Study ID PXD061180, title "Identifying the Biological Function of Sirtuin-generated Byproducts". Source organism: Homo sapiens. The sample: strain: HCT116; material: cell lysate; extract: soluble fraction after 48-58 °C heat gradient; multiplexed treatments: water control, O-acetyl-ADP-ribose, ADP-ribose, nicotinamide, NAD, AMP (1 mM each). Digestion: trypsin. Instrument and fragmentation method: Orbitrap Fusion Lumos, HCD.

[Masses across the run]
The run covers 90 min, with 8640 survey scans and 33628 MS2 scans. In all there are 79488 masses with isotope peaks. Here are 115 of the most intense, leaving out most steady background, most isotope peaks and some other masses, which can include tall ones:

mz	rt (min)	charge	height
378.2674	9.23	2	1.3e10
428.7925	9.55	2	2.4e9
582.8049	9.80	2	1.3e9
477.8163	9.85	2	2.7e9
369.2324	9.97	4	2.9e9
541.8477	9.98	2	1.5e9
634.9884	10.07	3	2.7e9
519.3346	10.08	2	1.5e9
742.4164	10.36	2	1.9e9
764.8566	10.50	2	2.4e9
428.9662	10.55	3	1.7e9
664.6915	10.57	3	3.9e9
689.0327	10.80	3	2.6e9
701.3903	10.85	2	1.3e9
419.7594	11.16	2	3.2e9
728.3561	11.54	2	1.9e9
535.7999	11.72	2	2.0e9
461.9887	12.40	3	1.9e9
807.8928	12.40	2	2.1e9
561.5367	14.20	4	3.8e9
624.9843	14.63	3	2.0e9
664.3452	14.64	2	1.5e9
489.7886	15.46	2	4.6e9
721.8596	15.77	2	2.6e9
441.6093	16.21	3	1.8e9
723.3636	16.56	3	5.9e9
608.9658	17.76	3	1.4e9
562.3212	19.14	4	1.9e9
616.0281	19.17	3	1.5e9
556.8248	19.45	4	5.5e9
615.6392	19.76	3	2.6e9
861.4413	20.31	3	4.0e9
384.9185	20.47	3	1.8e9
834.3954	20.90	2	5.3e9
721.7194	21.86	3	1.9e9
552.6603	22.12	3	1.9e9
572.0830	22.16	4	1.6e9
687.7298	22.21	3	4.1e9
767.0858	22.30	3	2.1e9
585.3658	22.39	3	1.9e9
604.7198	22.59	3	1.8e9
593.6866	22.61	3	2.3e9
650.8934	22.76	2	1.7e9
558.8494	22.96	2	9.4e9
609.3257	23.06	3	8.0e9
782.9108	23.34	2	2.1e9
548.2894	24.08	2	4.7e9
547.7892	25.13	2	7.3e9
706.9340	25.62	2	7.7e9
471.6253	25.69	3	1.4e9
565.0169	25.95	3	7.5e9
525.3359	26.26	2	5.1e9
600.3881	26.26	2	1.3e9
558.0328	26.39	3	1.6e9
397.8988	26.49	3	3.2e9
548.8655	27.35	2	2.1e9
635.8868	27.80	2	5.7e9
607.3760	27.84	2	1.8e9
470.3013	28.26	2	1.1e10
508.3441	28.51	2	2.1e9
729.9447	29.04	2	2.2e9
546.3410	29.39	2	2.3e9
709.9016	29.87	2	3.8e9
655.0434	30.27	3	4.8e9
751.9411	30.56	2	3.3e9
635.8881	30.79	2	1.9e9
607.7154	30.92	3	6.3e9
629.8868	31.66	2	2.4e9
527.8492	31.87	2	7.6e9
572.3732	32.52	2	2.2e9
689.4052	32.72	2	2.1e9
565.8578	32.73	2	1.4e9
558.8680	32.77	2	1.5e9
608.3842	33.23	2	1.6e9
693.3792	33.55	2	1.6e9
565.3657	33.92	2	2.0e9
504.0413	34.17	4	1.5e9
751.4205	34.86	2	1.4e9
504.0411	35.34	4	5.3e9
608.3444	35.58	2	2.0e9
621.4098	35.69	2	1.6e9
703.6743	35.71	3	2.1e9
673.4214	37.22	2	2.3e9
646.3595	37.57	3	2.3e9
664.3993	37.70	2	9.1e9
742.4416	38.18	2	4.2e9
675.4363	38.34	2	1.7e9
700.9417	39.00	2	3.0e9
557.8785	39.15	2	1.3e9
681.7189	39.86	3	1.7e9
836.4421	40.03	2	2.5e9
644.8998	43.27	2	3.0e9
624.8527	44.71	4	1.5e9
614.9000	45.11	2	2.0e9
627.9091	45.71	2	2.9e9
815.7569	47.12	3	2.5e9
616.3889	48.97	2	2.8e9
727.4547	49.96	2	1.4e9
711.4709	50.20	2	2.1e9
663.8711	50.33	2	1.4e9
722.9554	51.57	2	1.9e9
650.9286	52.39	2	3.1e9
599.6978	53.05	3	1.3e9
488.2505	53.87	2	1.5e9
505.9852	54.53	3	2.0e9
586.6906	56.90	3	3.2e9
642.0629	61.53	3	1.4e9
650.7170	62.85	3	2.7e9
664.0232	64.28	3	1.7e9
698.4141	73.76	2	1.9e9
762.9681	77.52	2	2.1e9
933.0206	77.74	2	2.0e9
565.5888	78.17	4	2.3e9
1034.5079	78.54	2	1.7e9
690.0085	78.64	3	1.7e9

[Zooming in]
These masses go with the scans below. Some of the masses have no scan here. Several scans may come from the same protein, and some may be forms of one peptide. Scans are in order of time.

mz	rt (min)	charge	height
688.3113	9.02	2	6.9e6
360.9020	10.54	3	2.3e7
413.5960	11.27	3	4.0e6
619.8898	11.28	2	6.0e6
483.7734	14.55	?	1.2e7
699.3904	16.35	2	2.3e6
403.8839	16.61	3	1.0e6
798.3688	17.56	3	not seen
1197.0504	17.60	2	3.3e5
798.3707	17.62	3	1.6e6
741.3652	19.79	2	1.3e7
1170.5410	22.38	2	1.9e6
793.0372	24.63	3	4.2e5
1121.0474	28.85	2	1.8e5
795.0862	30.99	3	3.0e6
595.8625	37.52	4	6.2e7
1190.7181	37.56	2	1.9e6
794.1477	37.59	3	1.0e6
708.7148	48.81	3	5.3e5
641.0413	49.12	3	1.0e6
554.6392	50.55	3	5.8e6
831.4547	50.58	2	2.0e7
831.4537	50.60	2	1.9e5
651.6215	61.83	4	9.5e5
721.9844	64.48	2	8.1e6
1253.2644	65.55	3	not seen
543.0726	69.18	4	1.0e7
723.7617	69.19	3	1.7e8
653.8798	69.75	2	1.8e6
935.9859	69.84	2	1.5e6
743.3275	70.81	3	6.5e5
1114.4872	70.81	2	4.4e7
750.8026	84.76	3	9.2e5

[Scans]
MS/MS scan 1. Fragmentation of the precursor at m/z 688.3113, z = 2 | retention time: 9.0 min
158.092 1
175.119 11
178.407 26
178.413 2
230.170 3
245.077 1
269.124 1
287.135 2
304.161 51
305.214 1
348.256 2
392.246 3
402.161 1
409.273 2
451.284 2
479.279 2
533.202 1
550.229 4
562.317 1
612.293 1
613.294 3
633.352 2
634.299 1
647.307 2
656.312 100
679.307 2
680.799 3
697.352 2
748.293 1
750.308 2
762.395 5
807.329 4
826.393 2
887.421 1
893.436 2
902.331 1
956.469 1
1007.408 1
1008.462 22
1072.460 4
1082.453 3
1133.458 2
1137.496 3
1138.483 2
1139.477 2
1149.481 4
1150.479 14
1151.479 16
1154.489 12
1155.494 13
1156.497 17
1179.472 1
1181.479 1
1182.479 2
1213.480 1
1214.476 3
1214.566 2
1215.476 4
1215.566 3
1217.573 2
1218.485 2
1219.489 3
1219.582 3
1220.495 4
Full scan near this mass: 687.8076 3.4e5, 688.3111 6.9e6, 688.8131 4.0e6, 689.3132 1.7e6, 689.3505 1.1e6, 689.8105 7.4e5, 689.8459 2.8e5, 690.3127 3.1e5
Putative peptide: [+304.2071]-SSM[+15.9949]AEMDER (near certain, 99%)
Peak annotations:
  175.119 y1 +R
  304.161 y2 +E
  550.229 y4 +MD
  750.308 y6 +AE
  392.246 b1 +[+304.2071]-S
  479.279 b2 +S
  697.352 b4 +M[+15.9949]A
  826.393 b5 +E
  1072.460 b7 +MD
  158.092 y1-NH3
  287.135 y2-NH3
  402.161 y3-NH3
  533.202 y4-NH3
  562.317 b3-CH4SO
  633.352 b4-CH4SO
  762.395 b5-CH4SO
  893.436 b6-CH4SO
  1008.462 b7-CH4SO
  451.284 a2
  656.312 prec-CH4SO++
  679.307 prec-H2O++
  305.214 whole tag

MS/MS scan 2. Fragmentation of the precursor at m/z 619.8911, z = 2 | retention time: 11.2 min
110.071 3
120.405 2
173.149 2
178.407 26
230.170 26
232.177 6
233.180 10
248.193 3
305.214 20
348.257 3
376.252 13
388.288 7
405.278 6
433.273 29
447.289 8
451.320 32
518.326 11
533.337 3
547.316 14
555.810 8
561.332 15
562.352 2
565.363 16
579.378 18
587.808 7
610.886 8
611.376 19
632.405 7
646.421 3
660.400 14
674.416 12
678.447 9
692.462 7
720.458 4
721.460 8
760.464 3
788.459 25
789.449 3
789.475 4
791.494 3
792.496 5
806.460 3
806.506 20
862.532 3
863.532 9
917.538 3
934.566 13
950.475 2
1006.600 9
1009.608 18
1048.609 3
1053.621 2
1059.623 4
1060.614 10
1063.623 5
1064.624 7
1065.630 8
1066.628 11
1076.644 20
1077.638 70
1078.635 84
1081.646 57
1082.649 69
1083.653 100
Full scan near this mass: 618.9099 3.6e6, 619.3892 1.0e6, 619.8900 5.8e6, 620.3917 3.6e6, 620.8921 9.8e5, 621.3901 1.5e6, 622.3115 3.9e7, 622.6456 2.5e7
Putative peptide: [+304.2071]-AAAAAQK[+304.2071] (very likely, 95%)
Peak annotations:
  451.320 y1 +K[+304.2071]
  579.378 y2 +Q
  721.460 y4 +AA
  792.496 y5 +A
  863.532 y6 +A
  376.252 b1 +[+304.2071]-A
  447.289 b2 +A
  518.326 b3 +A
  660.400 b5 +AA
  788.459 b6 +Q
  562.352 y2-NH3
  632.405 y3-H2O
  348.257 a1
  760.464 a6
  610.886 prec-H2O++
  611.376 prec-NH3++
  305.214 whole tag

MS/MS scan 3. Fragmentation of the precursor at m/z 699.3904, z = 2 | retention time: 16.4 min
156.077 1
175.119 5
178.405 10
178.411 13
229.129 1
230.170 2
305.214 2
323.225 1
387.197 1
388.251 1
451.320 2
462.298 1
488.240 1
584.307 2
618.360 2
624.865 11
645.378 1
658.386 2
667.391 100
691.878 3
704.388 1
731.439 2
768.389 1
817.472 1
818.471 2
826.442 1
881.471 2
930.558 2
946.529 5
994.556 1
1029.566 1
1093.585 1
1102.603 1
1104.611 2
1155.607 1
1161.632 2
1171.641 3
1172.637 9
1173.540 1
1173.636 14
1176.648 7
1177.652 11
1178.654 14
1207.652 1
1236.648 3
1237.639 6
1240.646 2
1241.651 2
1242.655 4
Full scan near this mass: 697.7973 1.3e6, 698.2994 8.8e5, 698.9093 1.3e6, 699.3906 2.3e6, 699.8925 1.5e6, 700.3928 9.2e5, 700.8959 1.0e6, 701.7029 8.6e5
Putative peptide: [+304.2071]-M[+15.9949]QSTLISAAR (very likely, 90%)
Peak annotations:
  175.119 y1 +R
  731.439 y7
  818.471 y8 +S
  946.529 y9 +Q
  768.389 b4
  881.471 b5 +L
  994.556 b6 +I
  229.129 y2-NH3
  387.197 y4-NH3
  704.388 b4-CH4SO
  817.472 b5-CH4SO
  930.558 b6-CH4SO
  667.391 prec-CH4SO++
  305.214 whole tag

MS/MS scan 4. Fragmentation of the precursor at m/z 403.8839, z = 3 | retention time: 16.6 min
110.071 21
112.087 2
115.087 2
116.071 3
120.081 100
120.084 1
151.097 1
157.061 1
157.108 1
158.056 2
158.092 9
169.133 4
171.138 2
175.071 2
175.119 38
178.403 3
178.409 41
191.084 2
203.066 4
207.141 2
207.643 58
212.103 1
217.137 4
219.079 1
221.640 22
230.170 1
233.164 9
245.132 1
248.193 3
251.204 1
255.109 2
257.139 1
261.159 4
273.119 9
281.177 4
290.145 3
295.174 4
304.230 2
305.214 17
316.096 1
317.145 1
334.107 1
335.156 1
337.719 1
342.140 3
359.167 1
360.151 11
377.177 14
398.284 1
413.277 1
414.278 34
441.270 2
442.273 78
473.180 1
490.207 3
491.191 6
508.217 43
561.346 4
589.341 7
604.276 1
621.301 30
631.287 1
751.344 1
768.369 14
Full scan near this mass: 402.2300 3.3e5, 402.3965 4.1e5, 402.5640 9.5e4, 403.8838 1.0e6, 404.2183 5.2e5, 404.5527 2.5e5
Putative peptide: [+304.2071]-HFLMSDR (near certain, 99%)
Peak annotations:
  175.119 y1 +R
  290.145 y2 +D
  377.177 y3 +S
  508.217 y4 +M
  621.301 y5 +L
  768.369 y6 +F
  442.273 b1 +[+304.2071]-H
  221.640 b1++
  589.341 b2 +F
  295.174 b2++
  157.108 y1-H2O
  158.092 y1-NH3
  273.119 y2-NH3
  359.167 y3-H2O
  360.151 y3-NH3
  490.207 y4-H2O
  491.191 y4-NH3
  604.276 y5-NH3
  751.344 y6-NH3
  414.278 a1
  561.346 a2
  175.071 SD-CO internal
  191.084 MS-CO internal
  203.066 SD internal
  217.137 LM-CO internal
  219.079 MS internal
  233.164 FL-CO internal
  245.132 LM internal
  261.159 FL internal
  316.096 MSD-H2O internal
  334.107 MSD internal
  110.071 immonium H
  112.087 immonium R-NH3
  120.081 immonium F
  305.214 whole tag

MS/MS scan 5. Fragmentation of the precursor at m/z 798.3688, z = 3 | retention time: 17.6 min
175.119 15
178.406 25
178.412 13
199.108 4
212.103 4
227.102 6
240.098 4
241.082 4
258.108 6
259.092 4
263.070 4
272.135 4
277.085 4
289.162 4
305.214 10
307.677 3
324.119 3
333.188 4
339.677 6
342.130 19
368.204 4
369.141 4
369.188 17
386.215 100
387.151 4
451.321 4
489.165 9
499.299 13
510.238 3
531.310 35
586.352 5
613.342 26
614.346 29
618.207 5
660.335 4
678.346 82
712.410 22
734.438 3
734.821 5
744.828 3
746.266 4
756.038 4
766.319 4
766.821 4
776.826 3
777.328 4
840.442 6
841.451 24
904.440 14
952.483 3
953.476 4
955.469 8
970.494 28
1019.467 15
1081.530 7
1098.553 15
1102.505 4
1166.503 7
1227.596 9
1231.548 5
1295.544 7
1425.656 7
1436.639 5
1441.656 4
Putative peptide: [+304.2071]-PEM[+15.9949]PEDM[+15.9949]EQEEVNIPNR (near certain, 99%)
Peak annotations:
  175.119 y1 +R
  289.162 y2 +N
  386.215 y3 +P
  499.299 y4 +I
  613.342 y5 +N
  712.410 y6 +V
  841.451 y7 +E
  970.494 y8 +E
  1098.553 y9 +Q
  1227.596 y10 +E
  531.310 b2 +[+304.2071]-PE
  678.346 b3 +M[+15.9949]
  904.440 b5 +PE
  1019.467 b6 +D
  1166.503 b7 +M[+15.9949]
  1295.544 b8 +E
  272.135 y2-NH3
  368.204 y3-H2O
  369.188 y3-NH3
  952.483 y8-H2O
  953.476 y8-NH3
  1081.530 y9-NH3
  1425.656 y12-CH4SO
  614.346 b3-CH4SO
  660.335 b3-H2O
  840.442 b5-CH4SO
  955.469 b6-CH4SO
  1102.505 b7-CH4SO
  1231.548 b8-CH4SO
  199.108 PE-CO internal
  212.103 PN internal
  227.102 PE internal
  240.098 EQ-H2O internal
  241.082 EE-H2O internal
  258.108 EQ internal
  259.092 EE internal
  263.070 DM[+15.9949] internal
  277.085 EM[+15.9949] internal
  324.119 PED-H2O internal
  342.130 PED internal
  369.141 EQE-H2O internal
  387.151 EQE internal
  489.165 M[+15.9949]PED internal
  618.207 PEDM[+15.9949]E internal
  746.266 PEDM[+15.9949]EQ internal
  305.214 whole tag

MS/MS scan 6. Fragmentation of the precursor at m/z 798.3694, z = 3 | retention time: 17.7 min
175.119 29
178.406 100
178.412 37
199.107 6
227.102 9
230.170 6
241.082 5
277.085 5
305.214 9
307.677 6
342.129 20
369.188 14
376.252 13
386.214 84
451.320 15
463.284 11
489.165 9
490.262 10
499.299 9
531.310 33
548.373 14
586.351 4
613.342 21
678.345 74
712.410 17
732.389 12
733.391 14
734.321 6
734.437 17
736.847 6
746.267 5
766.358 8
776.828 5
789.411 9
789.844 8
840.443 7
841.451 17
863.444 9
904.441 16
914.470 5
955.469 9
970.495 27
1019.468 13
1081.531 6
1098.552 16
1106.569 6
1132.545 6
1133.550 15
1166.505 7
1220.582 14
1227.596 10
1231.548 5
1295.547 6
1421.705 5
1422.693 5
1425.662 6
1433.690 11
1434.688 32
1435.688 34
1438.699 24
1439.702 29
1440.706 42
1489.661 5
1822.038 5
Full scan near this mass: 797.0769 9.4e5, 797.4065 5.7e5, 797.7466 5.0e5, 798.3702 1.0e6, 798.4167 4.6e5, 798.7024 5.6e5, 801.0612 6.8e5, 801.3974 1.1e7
Same precursor as scan 5 and at about the same time. Shared peaks include scan 5's y3, y4, y5, y6, y7, y8, y9 and y10.
Putative peptide: [+304.2071]-PEM[+15.9949]PEDM[+15.9949]EQEEVNIPNR (near certain, 99%)
Peak annotations:
  175.119 y1 +R
  386.214 y3 +PN
  499.299 y4 +I
  613.342 y5 +N
  712.410 y6 +V
  841.451 y7 +E
  970.495 y8 +E
  1098.552 y9 +Q
  1227.596 y10 +E
  1489.661 y12 +DM[+15.9949]
  531.310 b2 +[+304.2071]-PE
  678.345 b3 +M[+15.9949]
  904.441 b5 +PE
  1019.468 b6 +D
  1166.505 b7 +M[+15.9949]
  1295.547 b8 +E
  369.188 y3-NH3
  1081.531 y9-NH3
  1425.662 y12-CH4SO
  840.443 b5-CH4SO
  955.469 b6-CH4SO
  1231.548 b8-CH4SO
  342.129 PED internal
  489.165 M[+15.9949]PED internal
  746.267 PEDM[+15.9949]EQ internal
  305.214 whole tag
Looks chimeric with: [+304.2071]-ASPTSDIESVER, 2+, precursor 797.92. Ions: b2 463.284, y4 490.262, y6 732.389, b6 863.444, y10 1132.545

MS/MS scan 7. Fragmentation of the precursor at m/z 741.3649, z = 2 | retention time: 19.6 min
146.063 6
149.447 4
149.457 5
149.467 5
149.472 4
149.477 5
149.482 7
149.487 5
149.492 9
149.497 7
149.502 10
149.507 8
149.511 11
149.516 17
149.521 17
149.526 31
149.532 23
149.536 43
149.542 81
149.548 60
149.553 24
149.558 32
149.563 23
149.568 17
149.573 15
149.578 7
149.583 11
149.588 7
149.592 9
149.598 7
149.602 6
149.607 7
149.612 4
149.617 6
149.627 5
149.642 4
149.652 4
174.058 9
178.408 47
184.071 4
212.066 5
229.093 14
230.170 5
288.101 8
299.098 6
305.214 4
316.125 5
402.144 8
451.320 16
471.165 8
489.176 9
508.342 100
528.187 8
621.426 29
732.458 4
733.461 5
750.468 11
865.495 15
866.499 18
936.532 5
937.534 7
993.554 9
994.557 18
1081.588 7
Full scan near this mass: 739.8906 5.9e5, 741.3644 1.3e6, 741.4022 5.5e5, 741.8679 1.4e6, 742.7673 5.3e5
Putative peptide: [+42.0106]-MNNSGADEIGK[+304.2071] (near certain, 99%)
Peak annotations:
  451.320 y1 +K[+304.2071]
  508.342 y2 +G
  621.426 y3 +I
  750.468 y4 +E
  865.495 y5 +D
  936.532 y6 +A
  993.554 y7 +G
  174.058 b1 +[+42.0106]-M
  288.101 b2 +N
  402.144 b3 +N
  489.176 b4 +S
  732.458 y4-H2O
  471.165 b4-H2O
  528.187 b5-H2O
  146.063 a1
  316.125 NNS internal
  305.214 whole tag

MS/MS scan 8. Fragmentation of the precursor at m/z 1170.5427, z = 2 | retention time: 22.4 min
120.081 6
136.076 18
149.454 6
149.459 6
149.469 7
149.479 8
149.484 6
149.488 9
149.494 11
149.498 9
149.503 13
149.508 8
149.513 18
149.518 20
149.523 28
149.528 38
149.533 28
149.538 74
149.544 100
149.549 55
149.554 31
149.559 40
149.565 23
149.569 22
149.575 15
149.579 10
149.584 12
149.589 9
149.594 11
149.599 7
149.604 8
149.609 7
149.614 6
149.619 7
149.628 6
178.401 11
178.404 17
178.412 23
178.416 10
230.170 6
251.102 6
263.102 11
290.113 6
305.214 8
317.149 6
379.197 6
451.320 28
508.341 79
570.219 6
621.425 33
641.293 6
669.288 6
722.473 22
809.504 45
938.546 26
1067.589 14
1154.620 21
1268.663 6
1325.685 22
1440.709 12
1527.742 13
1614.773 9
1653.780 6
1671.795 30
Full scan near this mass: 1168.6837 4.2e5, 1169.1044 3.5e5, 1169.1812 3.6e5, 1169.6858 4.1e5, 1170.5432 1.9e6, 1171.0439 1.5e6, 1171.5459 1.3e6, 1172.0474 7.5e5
Putative peptide: FDYSGVGSSDGNSEESTLGK[+304.2071] (near certain, 99%)
Peak annotations:
  451.320 y1 +K[+304.2071]
  508.341 y2 +G
  621.425 y3 +L
  722.473 y4 +T
  809.504 y5 +S
  938.546 y6 +E
  1067.589 y7 +E
  1154.620 y8 +S
  1268.663 y9 +N
  1325.685 y10 +G
  1440.709 y11 +D
  1527.742 y12 +S
  1614.773 y13 +S
  1671.795 y14 +G
  263.102 b2 +FD
  570.219 b5 +YSG
  669.288 b6 +V
  1653.780 y14-H2O
  641.293 a6
  120.081 immonium F
  136.076 immonium Y
  305.214 whole tag

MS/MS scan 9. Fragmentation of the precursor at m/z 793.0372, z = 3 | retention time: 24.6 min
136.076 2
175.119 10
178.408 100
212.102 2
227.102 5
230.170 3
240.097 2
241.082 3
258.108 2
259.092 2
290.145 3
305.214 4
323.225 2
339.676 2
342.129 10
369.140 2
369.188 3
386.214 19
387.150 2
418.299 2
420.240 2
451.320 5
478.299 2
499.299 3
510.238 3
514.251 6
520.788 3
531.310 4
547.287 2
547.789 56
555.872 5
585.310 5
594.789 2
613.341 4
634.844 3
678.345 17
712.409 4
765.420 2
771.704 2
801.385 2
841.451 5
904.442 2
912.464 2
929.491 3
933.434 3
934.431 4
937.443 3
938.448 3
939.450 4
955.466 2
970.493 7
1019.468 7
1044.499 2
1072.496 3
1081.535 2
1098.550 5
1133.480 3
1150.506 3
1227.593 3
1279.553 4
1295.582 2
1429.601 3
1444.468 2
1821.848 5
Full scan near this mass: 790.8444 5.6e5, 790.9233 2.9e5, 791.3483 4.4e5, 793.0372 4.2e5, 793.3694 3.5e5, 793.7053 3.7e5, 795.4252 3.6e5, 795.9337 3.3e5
Against scan 5, the neutral mass is about 15.99 Da lighter. The peaks in common include scan 5's y3, y4, y5, y6, y7, y8, y9 and y10. Moved by the same mass: that scan's b7 to 1150.506, b8 to 1279.553.
Putative peptide: [+304.2071]-PEM[+15.9949]PEDMEQEEVNIPNR (near certain, 99%)
Peak annotations:
  175.119 y1 +R
  386.214 y3 +PN
  499.299 y4 +I
  613.341 y5 +N
  712.409 y6 +V
  841.451 y7 +E
  970.493 y8 +E
  1098.550 y9 +Q
  1227.593 y10 +E
  531.310 b2 +[+304.2071]-PE
  678.345 b3 +M[+15.9949]
  904.442 b5 +PE
  1019.468 b6 +D
  1150.506 b7 +M
  1279.553 b8 +E
  369.188 y3-NH3
  1081.535 y9-NH3
  955.466 b6-CH4SO
  771.704 prec-CH4SO+++
  342.129 PED internal
  369.140 EQE-H2O internal
  387.150 EQE internal
  305.214 whole tag

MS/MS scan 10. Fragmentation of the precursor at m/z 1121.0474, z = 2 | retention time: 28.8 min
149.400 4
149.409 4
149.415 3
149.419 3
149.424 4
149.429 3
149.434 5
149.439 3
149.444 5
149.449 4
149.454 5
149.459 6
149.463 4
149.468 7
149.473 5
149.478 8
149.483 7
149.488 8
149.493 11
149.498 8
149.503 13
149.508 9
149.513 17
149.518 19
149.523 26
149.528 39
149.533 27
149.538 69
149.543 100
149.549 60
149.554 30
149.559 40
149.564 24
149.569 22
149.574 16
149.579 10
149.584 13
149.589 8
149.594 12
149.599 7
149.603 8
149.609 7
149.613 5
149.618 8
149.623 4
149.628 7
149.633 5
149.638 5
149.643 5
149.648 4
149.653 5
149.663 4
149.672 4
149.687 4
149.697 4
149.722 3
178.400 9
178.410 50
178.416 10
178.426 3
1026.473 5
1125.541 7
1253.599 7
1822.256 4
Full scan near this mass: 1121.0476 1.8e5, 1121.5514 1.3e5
Putative peptide: [+304.2071]-SEEM[+15.9949]QTVQQEQLLQET (long shot, 30%)
Peak annotations:
  1026.473 b6
  1125.541 b7 +V
  1253.599 b8 +Q

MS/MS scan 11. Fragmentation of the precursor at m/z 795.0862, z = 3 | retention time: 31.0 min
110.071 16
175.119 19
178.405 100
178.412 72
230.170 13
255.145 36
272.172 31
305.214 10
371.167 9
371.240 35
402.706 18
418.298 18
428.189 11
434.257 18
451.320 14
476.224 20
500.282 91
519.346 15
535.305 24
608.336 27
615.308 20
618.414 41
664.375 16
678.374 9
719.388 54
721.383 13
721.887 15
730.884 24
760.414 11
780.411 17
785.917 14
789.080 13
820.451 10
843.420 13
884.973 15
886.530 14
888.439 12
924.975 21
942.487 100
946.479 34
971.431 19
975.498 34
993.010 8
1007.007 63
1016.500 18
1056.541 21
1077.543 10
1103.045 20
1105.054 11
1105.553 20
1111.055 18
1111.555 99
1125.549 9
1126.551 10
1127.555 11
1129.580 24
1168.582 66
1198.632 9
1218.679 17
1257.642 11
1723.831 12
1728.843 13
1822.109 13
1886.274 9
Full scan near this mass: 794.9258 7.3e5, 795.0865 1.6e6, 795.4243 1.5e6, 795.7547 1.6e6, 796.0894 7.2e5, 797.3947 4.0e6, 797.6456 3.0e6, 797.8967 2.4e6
Putative peptide: [+304.2071]-ETPQGELRPEVVEDEVPR (near certain, 99%)
Peak annotations:
  175.119 y1 +R
  272.172 y2 +P
  371.240 y3 +V
  500.282 y4 +E
  615.308 y5 +D
  843.420 y7 +VE
  942.487 y8 +V
  1168.582 y10 +PE
  719.388 y12++ +LR
  924.975 y16++
  975.498 y17++ +T
  434.257 b1 +[+304.2071]-E
  535.305 b2 +T
  760.414 b4 +PQ
  946.479 b6 +GE
  608.336 b8++ +LR
  721.383 b10++ +PE
  820.451 b12++ +VV
  884.973 b13++ +E
  1007.007 b15++ +DE
  1056.541 b16++ +V
  255.145 y2-NH3
  1198.632 b8-NH3
  789.080 prec-H2O+++
  305.214 whole tag
  721.887 b10++ M+1

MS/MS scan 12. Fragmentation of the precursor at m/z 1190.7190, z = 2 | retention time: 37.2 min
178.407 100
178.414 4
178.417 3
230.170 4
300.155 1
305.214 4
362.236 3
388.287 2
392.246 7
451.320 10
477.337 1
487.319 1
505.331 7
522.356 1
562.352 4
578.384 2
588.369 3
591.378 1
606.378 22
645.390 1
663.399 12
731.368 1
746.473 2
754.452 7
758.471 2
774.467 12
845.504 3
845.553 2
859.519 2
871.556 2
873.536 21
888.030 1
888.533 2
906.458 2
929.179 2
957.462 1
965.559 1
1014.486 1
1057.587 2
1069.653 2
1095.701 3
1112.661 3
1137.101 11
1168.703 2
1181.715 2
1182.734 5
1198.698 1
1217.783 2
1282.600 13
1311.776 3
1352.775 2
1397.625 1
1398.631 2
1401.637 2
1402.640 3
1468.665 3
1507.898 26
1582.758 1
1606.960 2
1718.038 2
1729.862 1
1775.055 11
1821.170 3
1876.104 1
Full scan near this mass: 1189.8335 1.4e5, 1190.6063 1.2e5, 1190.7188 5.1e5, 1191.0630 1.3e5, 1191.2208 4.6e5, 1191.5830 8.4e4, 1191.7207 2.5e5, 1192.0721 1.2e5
Putative peptide: [+304.2071]-SLTPAVPVESK[+304.2071]PDK[+304.2071] (near certain, 99%)
Peak annotations:
  451.320 y1 +K[+304.2071]
  663.399 y3 +PD
  1095.701 y4 +K[+304.2071]
  1182.734 y5 +S
  1311.776 y6 +E
  1507.898 y8 +PV
  754.452 y8++
  1606.960 y9 +V
  1775.055 y11 +PA
  888.030 y11++
  1876.104 y12 +T
  392.246 b1 +[+304.2071]-S
  505.331 b2 +L
  606.378 b3 +T
  774.467 b5 +PA
  873.536 b6 +V
  1069.653 b8 +PV
  1198.698 b9 +E
  1718.038 b11 +SK[+304.2071]
  859.519 b11++
  965.559 b13++ +PD
  645.390 y3-H2O
  487.319 b2-H2O
  588.369 b3-H2O
  477.337 a2
  578.384 a3
  746.473 a5
  1181.715 prec-H2O++
  845.504 PVESK[+304.2071] internal
  305.214 whole tag
  888.533 y11++ M+1

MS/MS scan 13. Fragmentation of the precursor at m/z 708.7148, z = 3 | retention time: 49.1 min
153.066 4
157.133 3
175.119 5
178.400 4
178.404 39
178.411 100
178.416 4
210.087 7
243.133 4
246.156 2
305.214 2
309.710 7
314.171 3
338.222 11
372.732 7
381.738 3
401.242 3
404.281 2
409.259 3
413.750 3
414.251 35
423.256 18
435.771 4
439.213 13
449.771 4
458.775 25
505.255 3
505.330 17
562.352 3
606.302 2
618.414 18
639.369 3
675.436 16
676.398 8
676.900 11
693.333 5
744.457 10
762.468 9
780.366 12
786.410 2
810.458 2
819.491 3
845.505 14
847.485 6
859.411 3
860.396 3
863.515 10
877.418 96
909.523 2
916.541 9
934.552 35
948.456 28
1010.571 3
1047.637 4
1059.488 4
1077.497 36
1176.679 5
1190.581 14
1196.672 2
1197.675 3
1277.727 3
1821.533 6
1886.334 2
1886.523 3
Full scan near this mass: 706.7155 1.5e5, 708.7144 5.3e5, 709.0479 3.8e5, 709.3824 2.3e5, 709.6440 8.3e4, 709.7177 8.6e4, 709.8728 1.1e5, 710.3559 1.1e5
Putative peptide: [+304.2071]-SLLGSTAIEAPSSTC[+57.0215]VAR (near certain, 99%)
Peak annotations:
  175.119 y1 +R
  246.156 y2 +A
  505.255 y4 +C[+57.0215]V
  606.302 y5 +T
  693.333 y6 +S
  780.366 y7 +S
  877.418 y8 +P
  439.213 y8++
  948.456 y9 +A
  1077.497 y10 +E
  1190.581 y11 +I
  505.330 b2 +[+304.2071]-SL
  618.414 b3 +L
  675.436 b4 +G
  762.468 b5 +S
  863.515 b6 +T
  934.552 b7 +A
  1047.637 b8 +I
  1176.679 b9 +E
  859.411 y8-H2O
  860.396 y8-NH3
  1059.488 y10-H2O
  744.457 b5-H2O
  845.505 b6-H2O
  916.541 b7-H2O
  243.133 IE internal
  314.171 AIE internal
  305.214 whole tag

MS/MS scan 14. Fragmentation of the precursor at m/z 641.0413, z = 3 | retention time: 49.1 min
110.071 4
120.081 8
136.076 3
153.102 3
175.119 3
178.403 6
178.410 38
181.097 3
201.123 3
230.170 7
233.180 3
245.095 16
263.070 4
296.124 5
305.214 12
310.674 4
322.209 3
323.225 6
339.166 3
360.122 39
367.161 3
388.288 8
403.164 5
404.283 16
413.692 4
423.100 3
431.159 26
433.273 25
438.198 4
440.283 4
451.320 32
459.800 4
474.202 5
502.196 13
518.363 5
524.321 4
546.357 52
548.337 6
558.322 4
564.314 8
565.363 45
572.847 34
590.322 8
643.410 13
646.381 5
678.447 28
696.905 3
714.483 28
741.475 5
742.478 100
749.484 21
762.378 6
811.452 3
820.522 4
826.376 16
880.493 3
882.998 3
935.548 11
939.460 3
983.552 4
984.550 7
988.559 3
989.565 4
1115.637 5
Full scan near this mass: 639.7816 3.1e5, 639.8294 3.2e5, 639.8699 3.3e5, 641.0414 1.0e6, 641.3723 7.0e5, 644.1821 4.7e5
Putative peptide: [+304.2071]-QLPVPM[+15.9949]DAALNK[+304.2071] (near certain, 98%)
Peak annotations:
  451.320 y1 +K[+304.2071]
  565.363 y2 +N
  678.447 y3 +L
  749.484 y4 +A
  820.522 y5 +A
  935.548 y6 +D
  590.322 y8++ +PM[+15.9949]
  433.273 b1 +[+304.2071]-Q
  546.357 b2 +L
  643.410 b3 +P
  742.478 b4 +V
  548.337 y2-NH3
  1115.637 y8-CH4SO
  558.322 y8-CH4SO++
  518.363 a2
  714.483 a4
  245.095 PM[+15.9949] internal
  263.070 M[+15.9949]D internal
  360.122 PM[+15.9949]D internal
  431.159 PM[+15.9949]DA internal
  502.196 PM[+15.9949]DAA internal
  305.214 whole tag

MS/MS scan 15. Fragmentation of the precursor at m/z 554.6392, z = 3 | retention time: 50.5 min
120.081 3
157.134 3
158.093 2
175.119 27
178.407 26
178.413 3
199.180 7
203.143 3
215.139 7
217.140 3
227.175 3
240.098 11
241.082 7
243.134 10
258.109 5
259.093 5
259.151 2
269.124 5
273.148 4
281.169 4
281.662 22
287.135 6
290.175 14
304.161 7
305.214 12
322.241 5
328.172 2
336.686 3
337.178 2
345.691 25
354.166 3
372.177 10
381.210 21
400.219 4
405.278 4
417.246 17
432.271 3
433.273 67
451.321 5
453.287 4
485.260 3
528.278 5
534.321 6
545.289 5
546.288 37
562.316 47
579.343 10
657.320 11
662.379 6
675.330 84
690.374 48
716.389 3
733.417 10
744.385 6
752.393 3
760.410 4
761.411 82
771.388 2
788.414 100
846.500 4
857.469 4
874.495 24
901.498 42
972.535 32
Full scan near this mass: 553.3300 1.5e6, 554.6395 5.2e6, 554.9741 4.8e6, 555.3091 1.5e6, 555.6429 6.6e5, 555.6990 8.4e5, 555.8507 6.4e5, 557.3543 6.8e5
Putative peptide: [+304.2071]-QEQALLEEIER (near certain, 99%)
Peak annotations:
  175.119 y1 +R
  304.161 y2 +E
  417.246 y3 +I
  546.288 y4 +E
  675.330 y5 +E
  788.414 y6 +L
  901.498 y7 +L
  972.535 y8 +A
  433.273 b1 +[+304.2071]-Q
  562.316 b2 +E
  690.374 b3 +Q
  761.411 b4 +A
  874.495 b5 +L
  158.093 y1-NH3
  287.135 y2-NH3
  400.219 y3-NH3
  528.278 y4-H2O
  657.320 y5-H2O
  771.388 y6-NH3
  545.289 b2-NH3
  744.385 b4-NH3
  857.469 b5-NH3
  405.278 a1
  534.321 a2
  662.379 a3
  733.417 a4
  846.500 a5
  199.180 LL-CO internal
  215.139 LE-CO internal
  227.175 LL internal
  240.098 EQ-H2O internal
  241.082 EE-H2O internal
  243.134 LE internal
  258.109 EQ internal
  259.093 EE internal
  354.166 LEE-H2O internal
  372.177 LEE internal
  485.260 LLEE internal
  305.214 whole tag

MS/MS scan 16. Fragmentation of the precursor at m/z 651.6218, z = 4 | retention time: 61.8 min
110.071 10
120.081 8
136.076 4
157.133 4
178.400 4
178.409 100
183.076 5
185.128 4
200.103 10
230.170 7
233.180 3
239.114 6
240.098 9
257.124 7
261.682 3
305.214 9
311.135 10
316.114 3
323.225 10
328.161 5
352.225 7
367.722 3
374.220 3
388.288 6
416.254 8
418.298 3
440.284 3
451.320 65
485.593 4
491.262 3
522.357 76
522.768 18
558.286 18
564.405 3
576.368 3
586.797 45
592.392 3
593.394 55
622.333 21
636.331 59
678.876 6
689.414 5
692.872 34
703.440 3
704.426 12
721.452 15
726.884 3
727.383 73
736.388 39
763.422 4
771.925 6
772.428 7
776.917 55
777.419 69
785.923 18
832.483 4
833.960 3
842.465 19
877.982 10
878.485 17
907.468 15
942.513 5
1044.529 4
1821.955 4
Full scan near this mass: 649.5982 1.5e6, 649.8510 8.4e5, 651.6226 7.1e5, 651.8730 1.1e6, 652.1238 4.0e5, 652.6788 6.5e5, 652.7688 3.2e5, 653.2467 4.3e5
Putative peptide: [+304.2071]-GTLSDEHAGVISVLAQQAAK[+304.2071] (near certain, 99%)
Peak annotations:
  451.320 y1 +K[+304.2071]
  522.357 y2 +A
  261.682 y2++
  593.394 y3 +A
  721.452 y4 +Q
  576.368 b3 +[+304.2071]-GTL
  907.468 b6 +SDE
  1044.529 b7 +H
  522.768 b7++
  558.286 b8++ +A
  586.797 b9++ +G
  636.331 b10++ +V
  692.872 b11++ +I
  736.388 b12++ +S
  785.923 b13++ +V
  842.465 b14++ +L
  877.982 b15++ +A
  703.440 y4-H2O
  704.426 y4-NH3
  832.483 y5-NH3
  727.383 b12-H2O++
  776.917 b13-H2O++
  157.133 LA-CO internal
  185.128 LA internal
  200.103 AQ internal
  257.124 QQ internal
  328.161 AQQ internal
  110.071 immonium H
  305.214 whole tag
  777.419 b13-H2O++ M+1
  878.485 b15++ M+1

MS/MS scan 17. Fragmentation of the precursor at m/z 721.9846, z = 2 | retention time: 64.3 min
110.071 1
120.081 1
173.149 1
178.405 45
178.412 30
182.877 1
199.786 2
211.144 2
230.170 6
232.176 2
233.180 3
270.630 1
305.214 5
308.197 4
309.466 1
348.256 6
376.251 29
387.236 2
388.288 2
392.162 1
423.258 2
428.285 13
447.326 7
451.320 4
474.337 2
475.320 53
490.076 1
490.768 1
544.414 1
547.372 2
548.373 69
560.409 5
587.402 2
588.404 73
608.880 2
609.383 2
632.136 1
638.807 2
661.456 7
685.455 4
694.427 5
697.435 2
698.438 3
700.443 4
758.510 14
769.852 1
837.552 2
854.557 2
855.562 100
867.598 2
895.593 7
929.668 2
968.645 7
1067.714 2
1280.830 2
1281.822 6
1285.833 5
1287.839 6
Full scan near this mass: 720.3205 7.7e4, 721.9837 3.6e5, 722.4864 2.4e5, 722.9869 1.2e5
Putative peptide: [+304.2071]-AVLPPLPK[+304.2071] (near certain, 99%)
Peak annotations:
  451.320 y1 +K[+304.2071]
  548.373 y2 +P
  661.456 y3 +L
  758.510 y4 +P
  855.562 y5 +P
  428.285 y5++
  968.645 y6 +L
  1067.714 y7 +V
  376.251 b1 +[+304.2071]-A
  475.320 b2 +V
  588.404 b3 +L
  685.455 b4 +P
  895.593 b6 +PL
  348.256 a1
  447.326 a2
  560.409 a3
  867.598 a6
  211.144 LP internal
  308.197 LPP internal
  305.214 whole tag

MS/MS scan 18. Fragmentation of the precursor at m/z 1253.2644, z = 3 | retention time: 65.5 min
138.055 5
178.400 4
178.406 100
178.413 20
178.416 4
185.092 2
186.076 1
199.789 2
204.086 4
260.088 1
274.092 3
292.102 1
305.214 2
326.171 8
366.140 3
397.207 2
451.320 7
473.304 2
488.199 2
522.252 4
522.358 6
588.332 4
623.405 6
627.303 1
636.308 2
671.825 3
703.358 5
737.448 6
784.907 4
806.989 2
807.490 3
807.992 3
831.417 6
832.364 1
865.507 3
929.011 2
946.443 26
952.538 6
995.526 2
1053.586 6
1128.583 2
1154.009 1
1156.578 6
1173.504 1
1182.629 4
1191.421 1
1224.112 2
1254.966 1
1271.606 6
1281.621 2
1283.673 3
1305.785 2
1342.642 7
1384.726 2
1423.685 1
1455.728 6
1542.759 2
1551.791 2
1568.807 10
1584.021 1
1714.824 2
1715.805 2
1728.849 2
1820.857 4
Putative peptide: [+304.2071]-PADDQDPIDALSGDLDSC[+57.0215]PSTTETSQNTAK[+304.2071] (near certain, 99%)
Peak annotations:
  451.320 y1 +K[+304.2071]
  522.358 y2 +A
  623.405 y3 +T
  737.448 y4 +N
  865.507 y5 +Q
  952.538 y6 +S
  1053.586 y7 +T
  1182.629 y8 +E
  1283.673 y9 +T
  1384.726 y10 +T
  1568.807 y12 +PS
  784.907 y12++
  1728.849 y13 +C[+57.0215]
  473.304 b2 +[+304.2071]-PA
  588.332 b3 +D
  703.358 b4 +D
  831.417 b5 +Q
  946.443 b6 +D
  1156.578 b8 +PI
  1271.606 b9 +D
  1342.642 b10 +A
  1455.728 b11 +L
  1542.759 b12 +S
  1714.824 b14 +GD
  1551.791 y12-NH3
  1128.583 a8
  185.092 PS internal
  260.088 SGD internal
  326.171 DPI internal
  397.207 PIDA internal
  305.214 whole tag

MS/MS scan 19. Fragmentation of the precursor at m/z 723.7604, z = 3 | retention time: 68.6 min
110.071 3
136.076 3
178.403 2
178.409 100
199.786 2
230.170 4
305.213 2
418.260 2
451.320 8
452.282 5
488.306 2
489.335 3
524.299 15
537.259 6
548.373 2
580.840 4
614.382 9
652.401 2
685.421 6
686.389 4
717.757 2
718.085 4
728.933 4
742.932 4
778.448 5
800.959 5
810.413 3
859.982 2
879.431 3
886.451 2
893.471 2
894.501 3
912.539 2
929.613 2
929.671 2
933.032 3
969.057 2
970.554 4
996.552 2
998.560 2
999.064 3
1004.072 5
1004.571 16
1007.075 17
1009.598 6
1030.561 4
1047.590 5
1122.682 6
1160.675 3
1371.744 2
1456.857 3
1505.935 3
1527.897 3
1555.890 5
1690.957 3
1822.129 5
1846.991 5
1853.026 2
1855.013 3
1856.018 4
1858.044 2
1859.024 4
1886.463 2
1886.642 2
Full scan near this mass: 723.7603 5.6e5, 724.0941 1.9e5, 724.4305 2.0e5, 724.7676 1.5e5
Putative peptide: [+304.2071]-FLNRPDLPNLAYK[+304.2071] (near certain, 99%)
Peak annotations:
  451.320 y1 +K[+304.2071]
  614.382 y2 +Y
  685.421 y3 +A
  912.539 y5 +NL
  1009.598 y6 +P
  1122.682 y7 +L
  452.282 b1 +[+304.2071]-F
  418.260 b4++ +LNR
  1047.590 b6 +PD
  524.299 b6++
  1160.675 b7 +L
  580.840 b7++
  686.389 b9++ +PN
  742.932 b10++ +L
  1555.890 b11 +A
  778.448 b11++
  859.982 b12++ +Y
  1030.561 b6-NH3
  1527.897 a11
  717.757 prec-H2O+++
  718.085 prec-NH3+++
  136.076 immonium Y
  305.213 whole tag

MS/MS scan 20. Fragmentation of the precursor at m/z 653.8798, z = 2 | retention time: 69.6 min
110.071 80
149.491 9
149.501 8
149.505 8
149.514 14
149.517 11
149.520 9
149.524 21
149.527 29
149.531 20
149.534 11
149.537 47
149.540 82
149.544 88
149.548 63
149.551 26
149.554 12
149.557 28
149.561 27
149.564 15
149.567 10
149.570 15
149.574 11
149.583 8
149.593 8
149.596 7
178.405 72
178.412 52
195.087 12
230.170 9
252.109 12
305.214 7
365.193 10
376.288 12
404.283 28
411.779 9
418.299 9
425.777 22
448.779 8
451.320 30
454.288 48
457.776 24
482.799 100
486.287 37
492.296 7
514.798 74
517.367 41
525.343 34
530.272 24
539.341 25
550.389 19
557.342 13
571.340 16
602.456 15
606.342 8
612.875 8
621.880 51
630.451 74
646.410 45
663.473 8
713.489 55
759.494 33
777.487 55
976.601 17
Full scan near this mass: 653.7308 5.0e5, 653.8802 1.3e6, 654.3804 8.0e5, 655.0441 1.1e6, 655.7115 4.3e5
Putative peptide: unknown

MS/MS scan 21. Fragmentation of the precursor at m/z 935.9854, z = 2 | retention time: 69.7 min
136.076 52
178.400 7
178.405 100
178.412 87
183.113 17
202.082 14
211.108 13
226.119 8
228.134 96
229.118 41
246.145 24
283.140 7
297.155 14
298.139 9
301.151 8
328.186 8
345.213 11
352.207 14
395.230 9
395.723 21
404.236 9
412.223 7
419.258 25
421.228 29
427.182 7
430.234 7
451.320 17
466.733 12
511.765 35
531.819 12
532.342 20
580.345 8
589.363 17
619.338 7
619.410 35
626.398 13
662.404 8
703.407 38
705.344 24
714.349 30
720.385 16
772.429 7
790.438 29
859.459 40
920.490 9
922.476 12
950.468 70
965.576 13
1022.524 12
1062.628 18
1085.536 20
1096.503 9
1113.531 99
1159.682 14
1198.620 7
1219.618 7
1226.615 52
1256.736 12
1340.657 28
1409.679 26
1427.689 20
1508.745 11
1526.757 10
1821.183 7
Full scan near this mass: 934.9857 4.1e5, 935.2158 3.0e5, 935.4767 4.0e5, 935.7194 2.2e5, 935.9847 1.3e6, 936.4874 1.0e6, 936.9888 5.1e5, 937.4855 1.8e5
Putative peptide: [+304.2071]-NLGNSC[+57.0215]YLNSVVQV (near certain, 99%)
Peak annotations:
  246.145 y2 +QV
  345.213 y3 +V
  419.258 b1 +[+304.2071]-N
  532.342 b2 +L
  589.363 b3 +G
  703.407 b4 +N
  790.438 b5 +S
  950.468 b6 +C[+57.0215]
  1113.531 b7 +Y
  1226.615 b8 +L
  1340.657 b9 +N
  1427.689 b10 +S
  1526.757 b11 +V
  228.134 y2-H2O
  229.118 y2-NH3
  328.186 y3-NH3
  772.429 b5-H2O
  1096.503 b7-NH3
  1409.679 b10-H2O
  1508.745 b11-H2O
  922.476 a6
  1085.536 a7
  1198.620 a8
  202.082 NS internal
  283.140 NSV-H2O internal
  301.151 NSV internal
  136.076 immonium Y

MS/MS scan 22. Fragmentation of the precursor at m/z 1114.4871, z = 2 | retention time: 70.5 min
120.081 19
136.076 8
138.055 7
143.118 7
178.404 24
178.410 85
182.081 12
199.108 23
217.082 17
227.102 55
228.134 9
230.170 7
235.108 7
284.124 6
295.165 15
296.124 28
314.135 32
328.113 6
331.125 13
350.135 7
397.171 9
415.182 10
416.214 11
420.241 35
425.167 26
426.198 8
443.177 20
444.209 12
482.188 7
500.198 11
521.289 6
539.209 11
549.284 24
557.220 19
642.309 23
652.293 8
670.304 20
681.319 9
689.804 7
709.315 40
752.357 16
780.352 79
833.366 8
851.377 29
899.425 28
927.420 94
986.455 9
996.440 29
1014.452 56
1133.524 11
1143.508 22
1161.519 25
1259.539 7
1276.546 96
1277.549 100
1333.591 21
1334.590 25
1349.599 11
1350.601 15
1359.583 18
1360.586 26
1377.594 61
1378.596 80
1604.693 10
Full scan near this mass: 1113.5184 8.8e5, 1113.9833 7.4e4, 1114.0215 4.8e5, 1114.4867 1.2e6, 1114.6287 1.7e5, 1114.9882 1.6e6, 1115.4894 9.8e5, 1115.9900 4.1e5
Putative peptide: [+304.2071]-DEC[+57.0215]AFSFDTPESEGGLY (near certain, 99%)
Peak annotations:
  182.081 y1 +Y
  295.165 y2 +L
  851.377 y8
  420.241 b1 +[+304.2071]-D
  549.284 b2 +E
  709.315 b3 +C[+57.0215]
  780.352 b4 +A
  927.420 b5 +F
  1014.452 b6 +S
  1161.519 b7 +F
  1276.546 b8 +D
  1377.594 b9 +T
  833.366 y8-H2O
  996.440 b6-H2O
  1143.508 b7-H2O
  1359.583 b9-H2O
  521.289 a2
  681.319 a3
  752.357 a4
  899.425 a5
  986.455 a6
  1133.524 a7
  1349.599 a9
  199.108 TP internal
  217.082 DT internal
  227.102 PE internal
  228.134 GGL internal
  235.108 FS internal
  296.124 DTP-H2O internal
  314.135 DTP internal
  331.125 SEGG internal
  350.135 SFD internal
  415.182 TPES internal
  443.177 DTPE internal
  500.198 PESEG internal
  557.220 PESEGG internal
  120.081 immonium F
  136.076 immonium Y
  1277.549 b8 M+1
  1350.601 a9 M+1
  1360.586 b9-H2O M+1
  1378.596 b9 M+1

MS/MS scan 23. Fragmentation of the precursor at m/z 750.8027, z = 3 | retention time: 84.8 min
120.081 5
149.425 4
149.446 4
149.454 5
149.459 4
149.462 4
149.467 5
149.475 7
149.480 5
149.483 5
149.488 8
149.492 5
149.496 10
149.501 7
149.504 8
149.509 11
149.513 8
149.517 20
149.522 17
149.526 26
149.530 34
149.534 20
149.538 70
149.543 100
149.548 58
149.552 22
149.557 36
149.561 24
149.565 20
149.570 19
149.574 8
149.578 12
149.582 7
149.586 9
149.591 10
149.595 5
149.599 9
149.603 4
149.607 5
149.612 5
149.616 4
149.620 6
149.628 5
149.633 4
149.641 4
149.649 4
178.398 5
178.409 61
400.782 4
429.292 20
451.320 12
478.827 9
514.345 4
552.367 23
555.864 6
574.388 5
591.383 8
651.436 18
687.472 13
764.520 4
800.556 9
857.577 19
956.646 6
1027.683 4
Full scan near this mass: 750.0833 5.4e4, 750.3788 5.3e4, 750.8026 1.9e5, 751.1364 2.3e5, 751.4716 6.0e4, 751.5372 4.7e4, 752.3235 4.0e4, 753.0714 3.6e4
Putative peptide: [+304.2071]-VVALIGVATAADTLVTK[+304.2071] (very likely, 90%)
Peak annotations:
  451.320 y1 +K[+304.2071]
  552.367 y2 +T
  651.436 y3 +V
  764.520 y4 +L
  574.388 b3 +[+304.2071]-VVA
  687.472 b4 +L
  800.556 b5 +I
  857.577 b6 +G
  956.646 b7 +V
  1027.683 b8 +A

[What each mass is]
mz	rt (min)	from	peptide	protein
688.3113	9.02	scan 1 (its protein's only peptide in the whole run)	[+304.2071]-SSM[+15.9949]AEMDER	LRSAM1 (rests on one peptide)
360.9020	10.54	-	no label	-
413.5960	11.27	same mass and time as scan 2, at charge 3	[+304.2071]-AAAAAQK[+304.2071]	MBNL1 (or a close relative)
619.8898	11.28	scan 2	[+304.2071]-AAAAAQK[+304.2071]	MBNL1 (or a close relative)
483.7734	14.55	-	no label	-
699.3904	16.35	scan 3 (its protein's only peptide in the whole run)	[+304.2071]-M[+15.9949]QSTLISAAR	MSH2 (rests on one peptide)
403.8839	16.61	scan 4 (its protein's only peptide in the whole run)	[+304.2071]-HFLMSDR	ARRB2 (rests on one peptide)
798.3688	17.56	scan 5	[+304.2071]-PEM[+15.9949]PEDM[+15.9949]EQEEVNIPNR	MAT2B
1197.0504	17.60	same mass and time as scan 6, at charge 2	[+304.2071]-PEM[+15.9949]PEDM[+15.9949]EQEEVNIPNR	MAT2B
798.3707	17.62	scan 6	[+304.2071]-PEM[+15.9949]PEDM[+15.9949]EQEEVNIPNR	MAT2B
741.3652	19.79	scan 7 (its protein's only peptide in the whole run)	[+42.0106]-MNNSGADEIGK[+304.2071]	DAZAP1 (rests on one peptide)
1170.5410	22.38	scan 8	FDYSGVGSSDGNSEESTLGK[+304.2071]	ABHD10
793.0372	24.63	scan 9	[+304.2071]-PEM[+15.9949]PEDMEQEEVNIPNR	MAT2B
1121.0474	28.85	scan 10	[+304.2071]-SEEM[+15.9949]QTVQQEQLLQET (only a guess)	PLEC, if the peptide is right
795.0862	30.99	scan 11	[+304.2071]-ETPQGELRPEVVEDEVPR	SH3BP5L
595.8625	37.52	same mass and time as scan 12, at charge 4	[+304.2071]-SLTPAVPVESK[+304.2071]PDK[+304.2071]	CAST
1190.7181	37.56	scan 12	[+304.2071]-SLTPAVPVESK[+304.2071]PDK[+304.2071]	CAST
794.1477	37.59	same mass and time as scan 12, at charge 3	[+304.2071]-SLTPAVPVESK[+304.2071]PDK[+304.2071]	CAST
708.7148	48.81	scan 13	[+304.2071]-SLLGSTAIEAPSSTC[+57.0215]VAR	HJURP
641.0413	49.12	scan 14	[+304.2071]-QLPVPM[+15.9949]DAALNK[+304.2071]	USP5
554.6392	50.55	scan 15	[+304.2071]-QEQALLEEIER	PLEC
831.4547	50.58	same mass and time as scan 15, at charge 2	[+304.2071]-QEQALLEEIER	PLEC
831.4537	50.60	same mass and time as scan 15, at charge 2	[+304.2071]-QEQALLEEIER	PLEC
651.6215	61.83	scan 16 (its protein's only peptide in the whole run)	[+304.2071]-GTLSDEHAGVISVLAQQAAK[+304.2071]	LAMTOR5 (rests on one peptide)
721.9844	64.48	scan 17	[+304.2071]-AVLPPLPK[+304.2071]	MBNL1
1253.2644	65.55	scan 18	[+304.2071]-PADDQDPIDALSGDLDSC[+57.0215]PSTTETSQNTAK[+304.2071]	CAST
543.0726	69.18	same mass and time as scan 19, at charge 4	[+304.2071]-FLNRPDLPNLAYK[+304.2071]	ABHD10
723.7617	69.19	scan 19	[+304.2071]-FLNRPDLPNLAYK[+304.2071]	ABHD10
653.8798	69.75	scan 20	no label	-
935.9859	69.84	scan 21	[+304.2071]-NLGNSC[+57.0215]YLNSVVQV	USP5
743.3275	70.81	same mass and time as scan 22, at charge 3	[+304.2071]-DEC[+57.0215]AFSFDTPESEGGLY	USP5
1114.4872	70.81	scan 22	[+304.2071]-DEC[+57.0215]AFSFDTPESEGGLY	USP5
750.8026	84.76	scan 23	[+304.2071]-VVALIGVATAADTLVTK[+304.2071]	ABHD10

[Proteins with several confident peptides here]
- Scans 2 and 17: 2 peptides of Muscleblind-like protein 1 (MBNL1, Q9NR56). These scans cover residues 169-175 and 292-299 of its 388 residues. 1 of the peptides could also come from a close relative.
- Scans 8, 19 and 23: 3 peptides of Palmitoyl-protein thioesterase ABHD10, mitochondrial (ABHD10, Q9NUJ1). These scans cover residues 57-69, 110-129 and 169-185 of its 306 residues.
- Scans 12 and 18: 2 peptides of Calpastatin (CAST, P20810). These scans cover residues 133-146 and 644-673 of its 708 residues.
- Scans 14, 21 and 22: 3 peptides of Ubiquitin carboxyl-terminal hydrolase 5 (USP5, P45974). These scans cover residues 28-44, 330-343 and 488-499 of its 858 residues.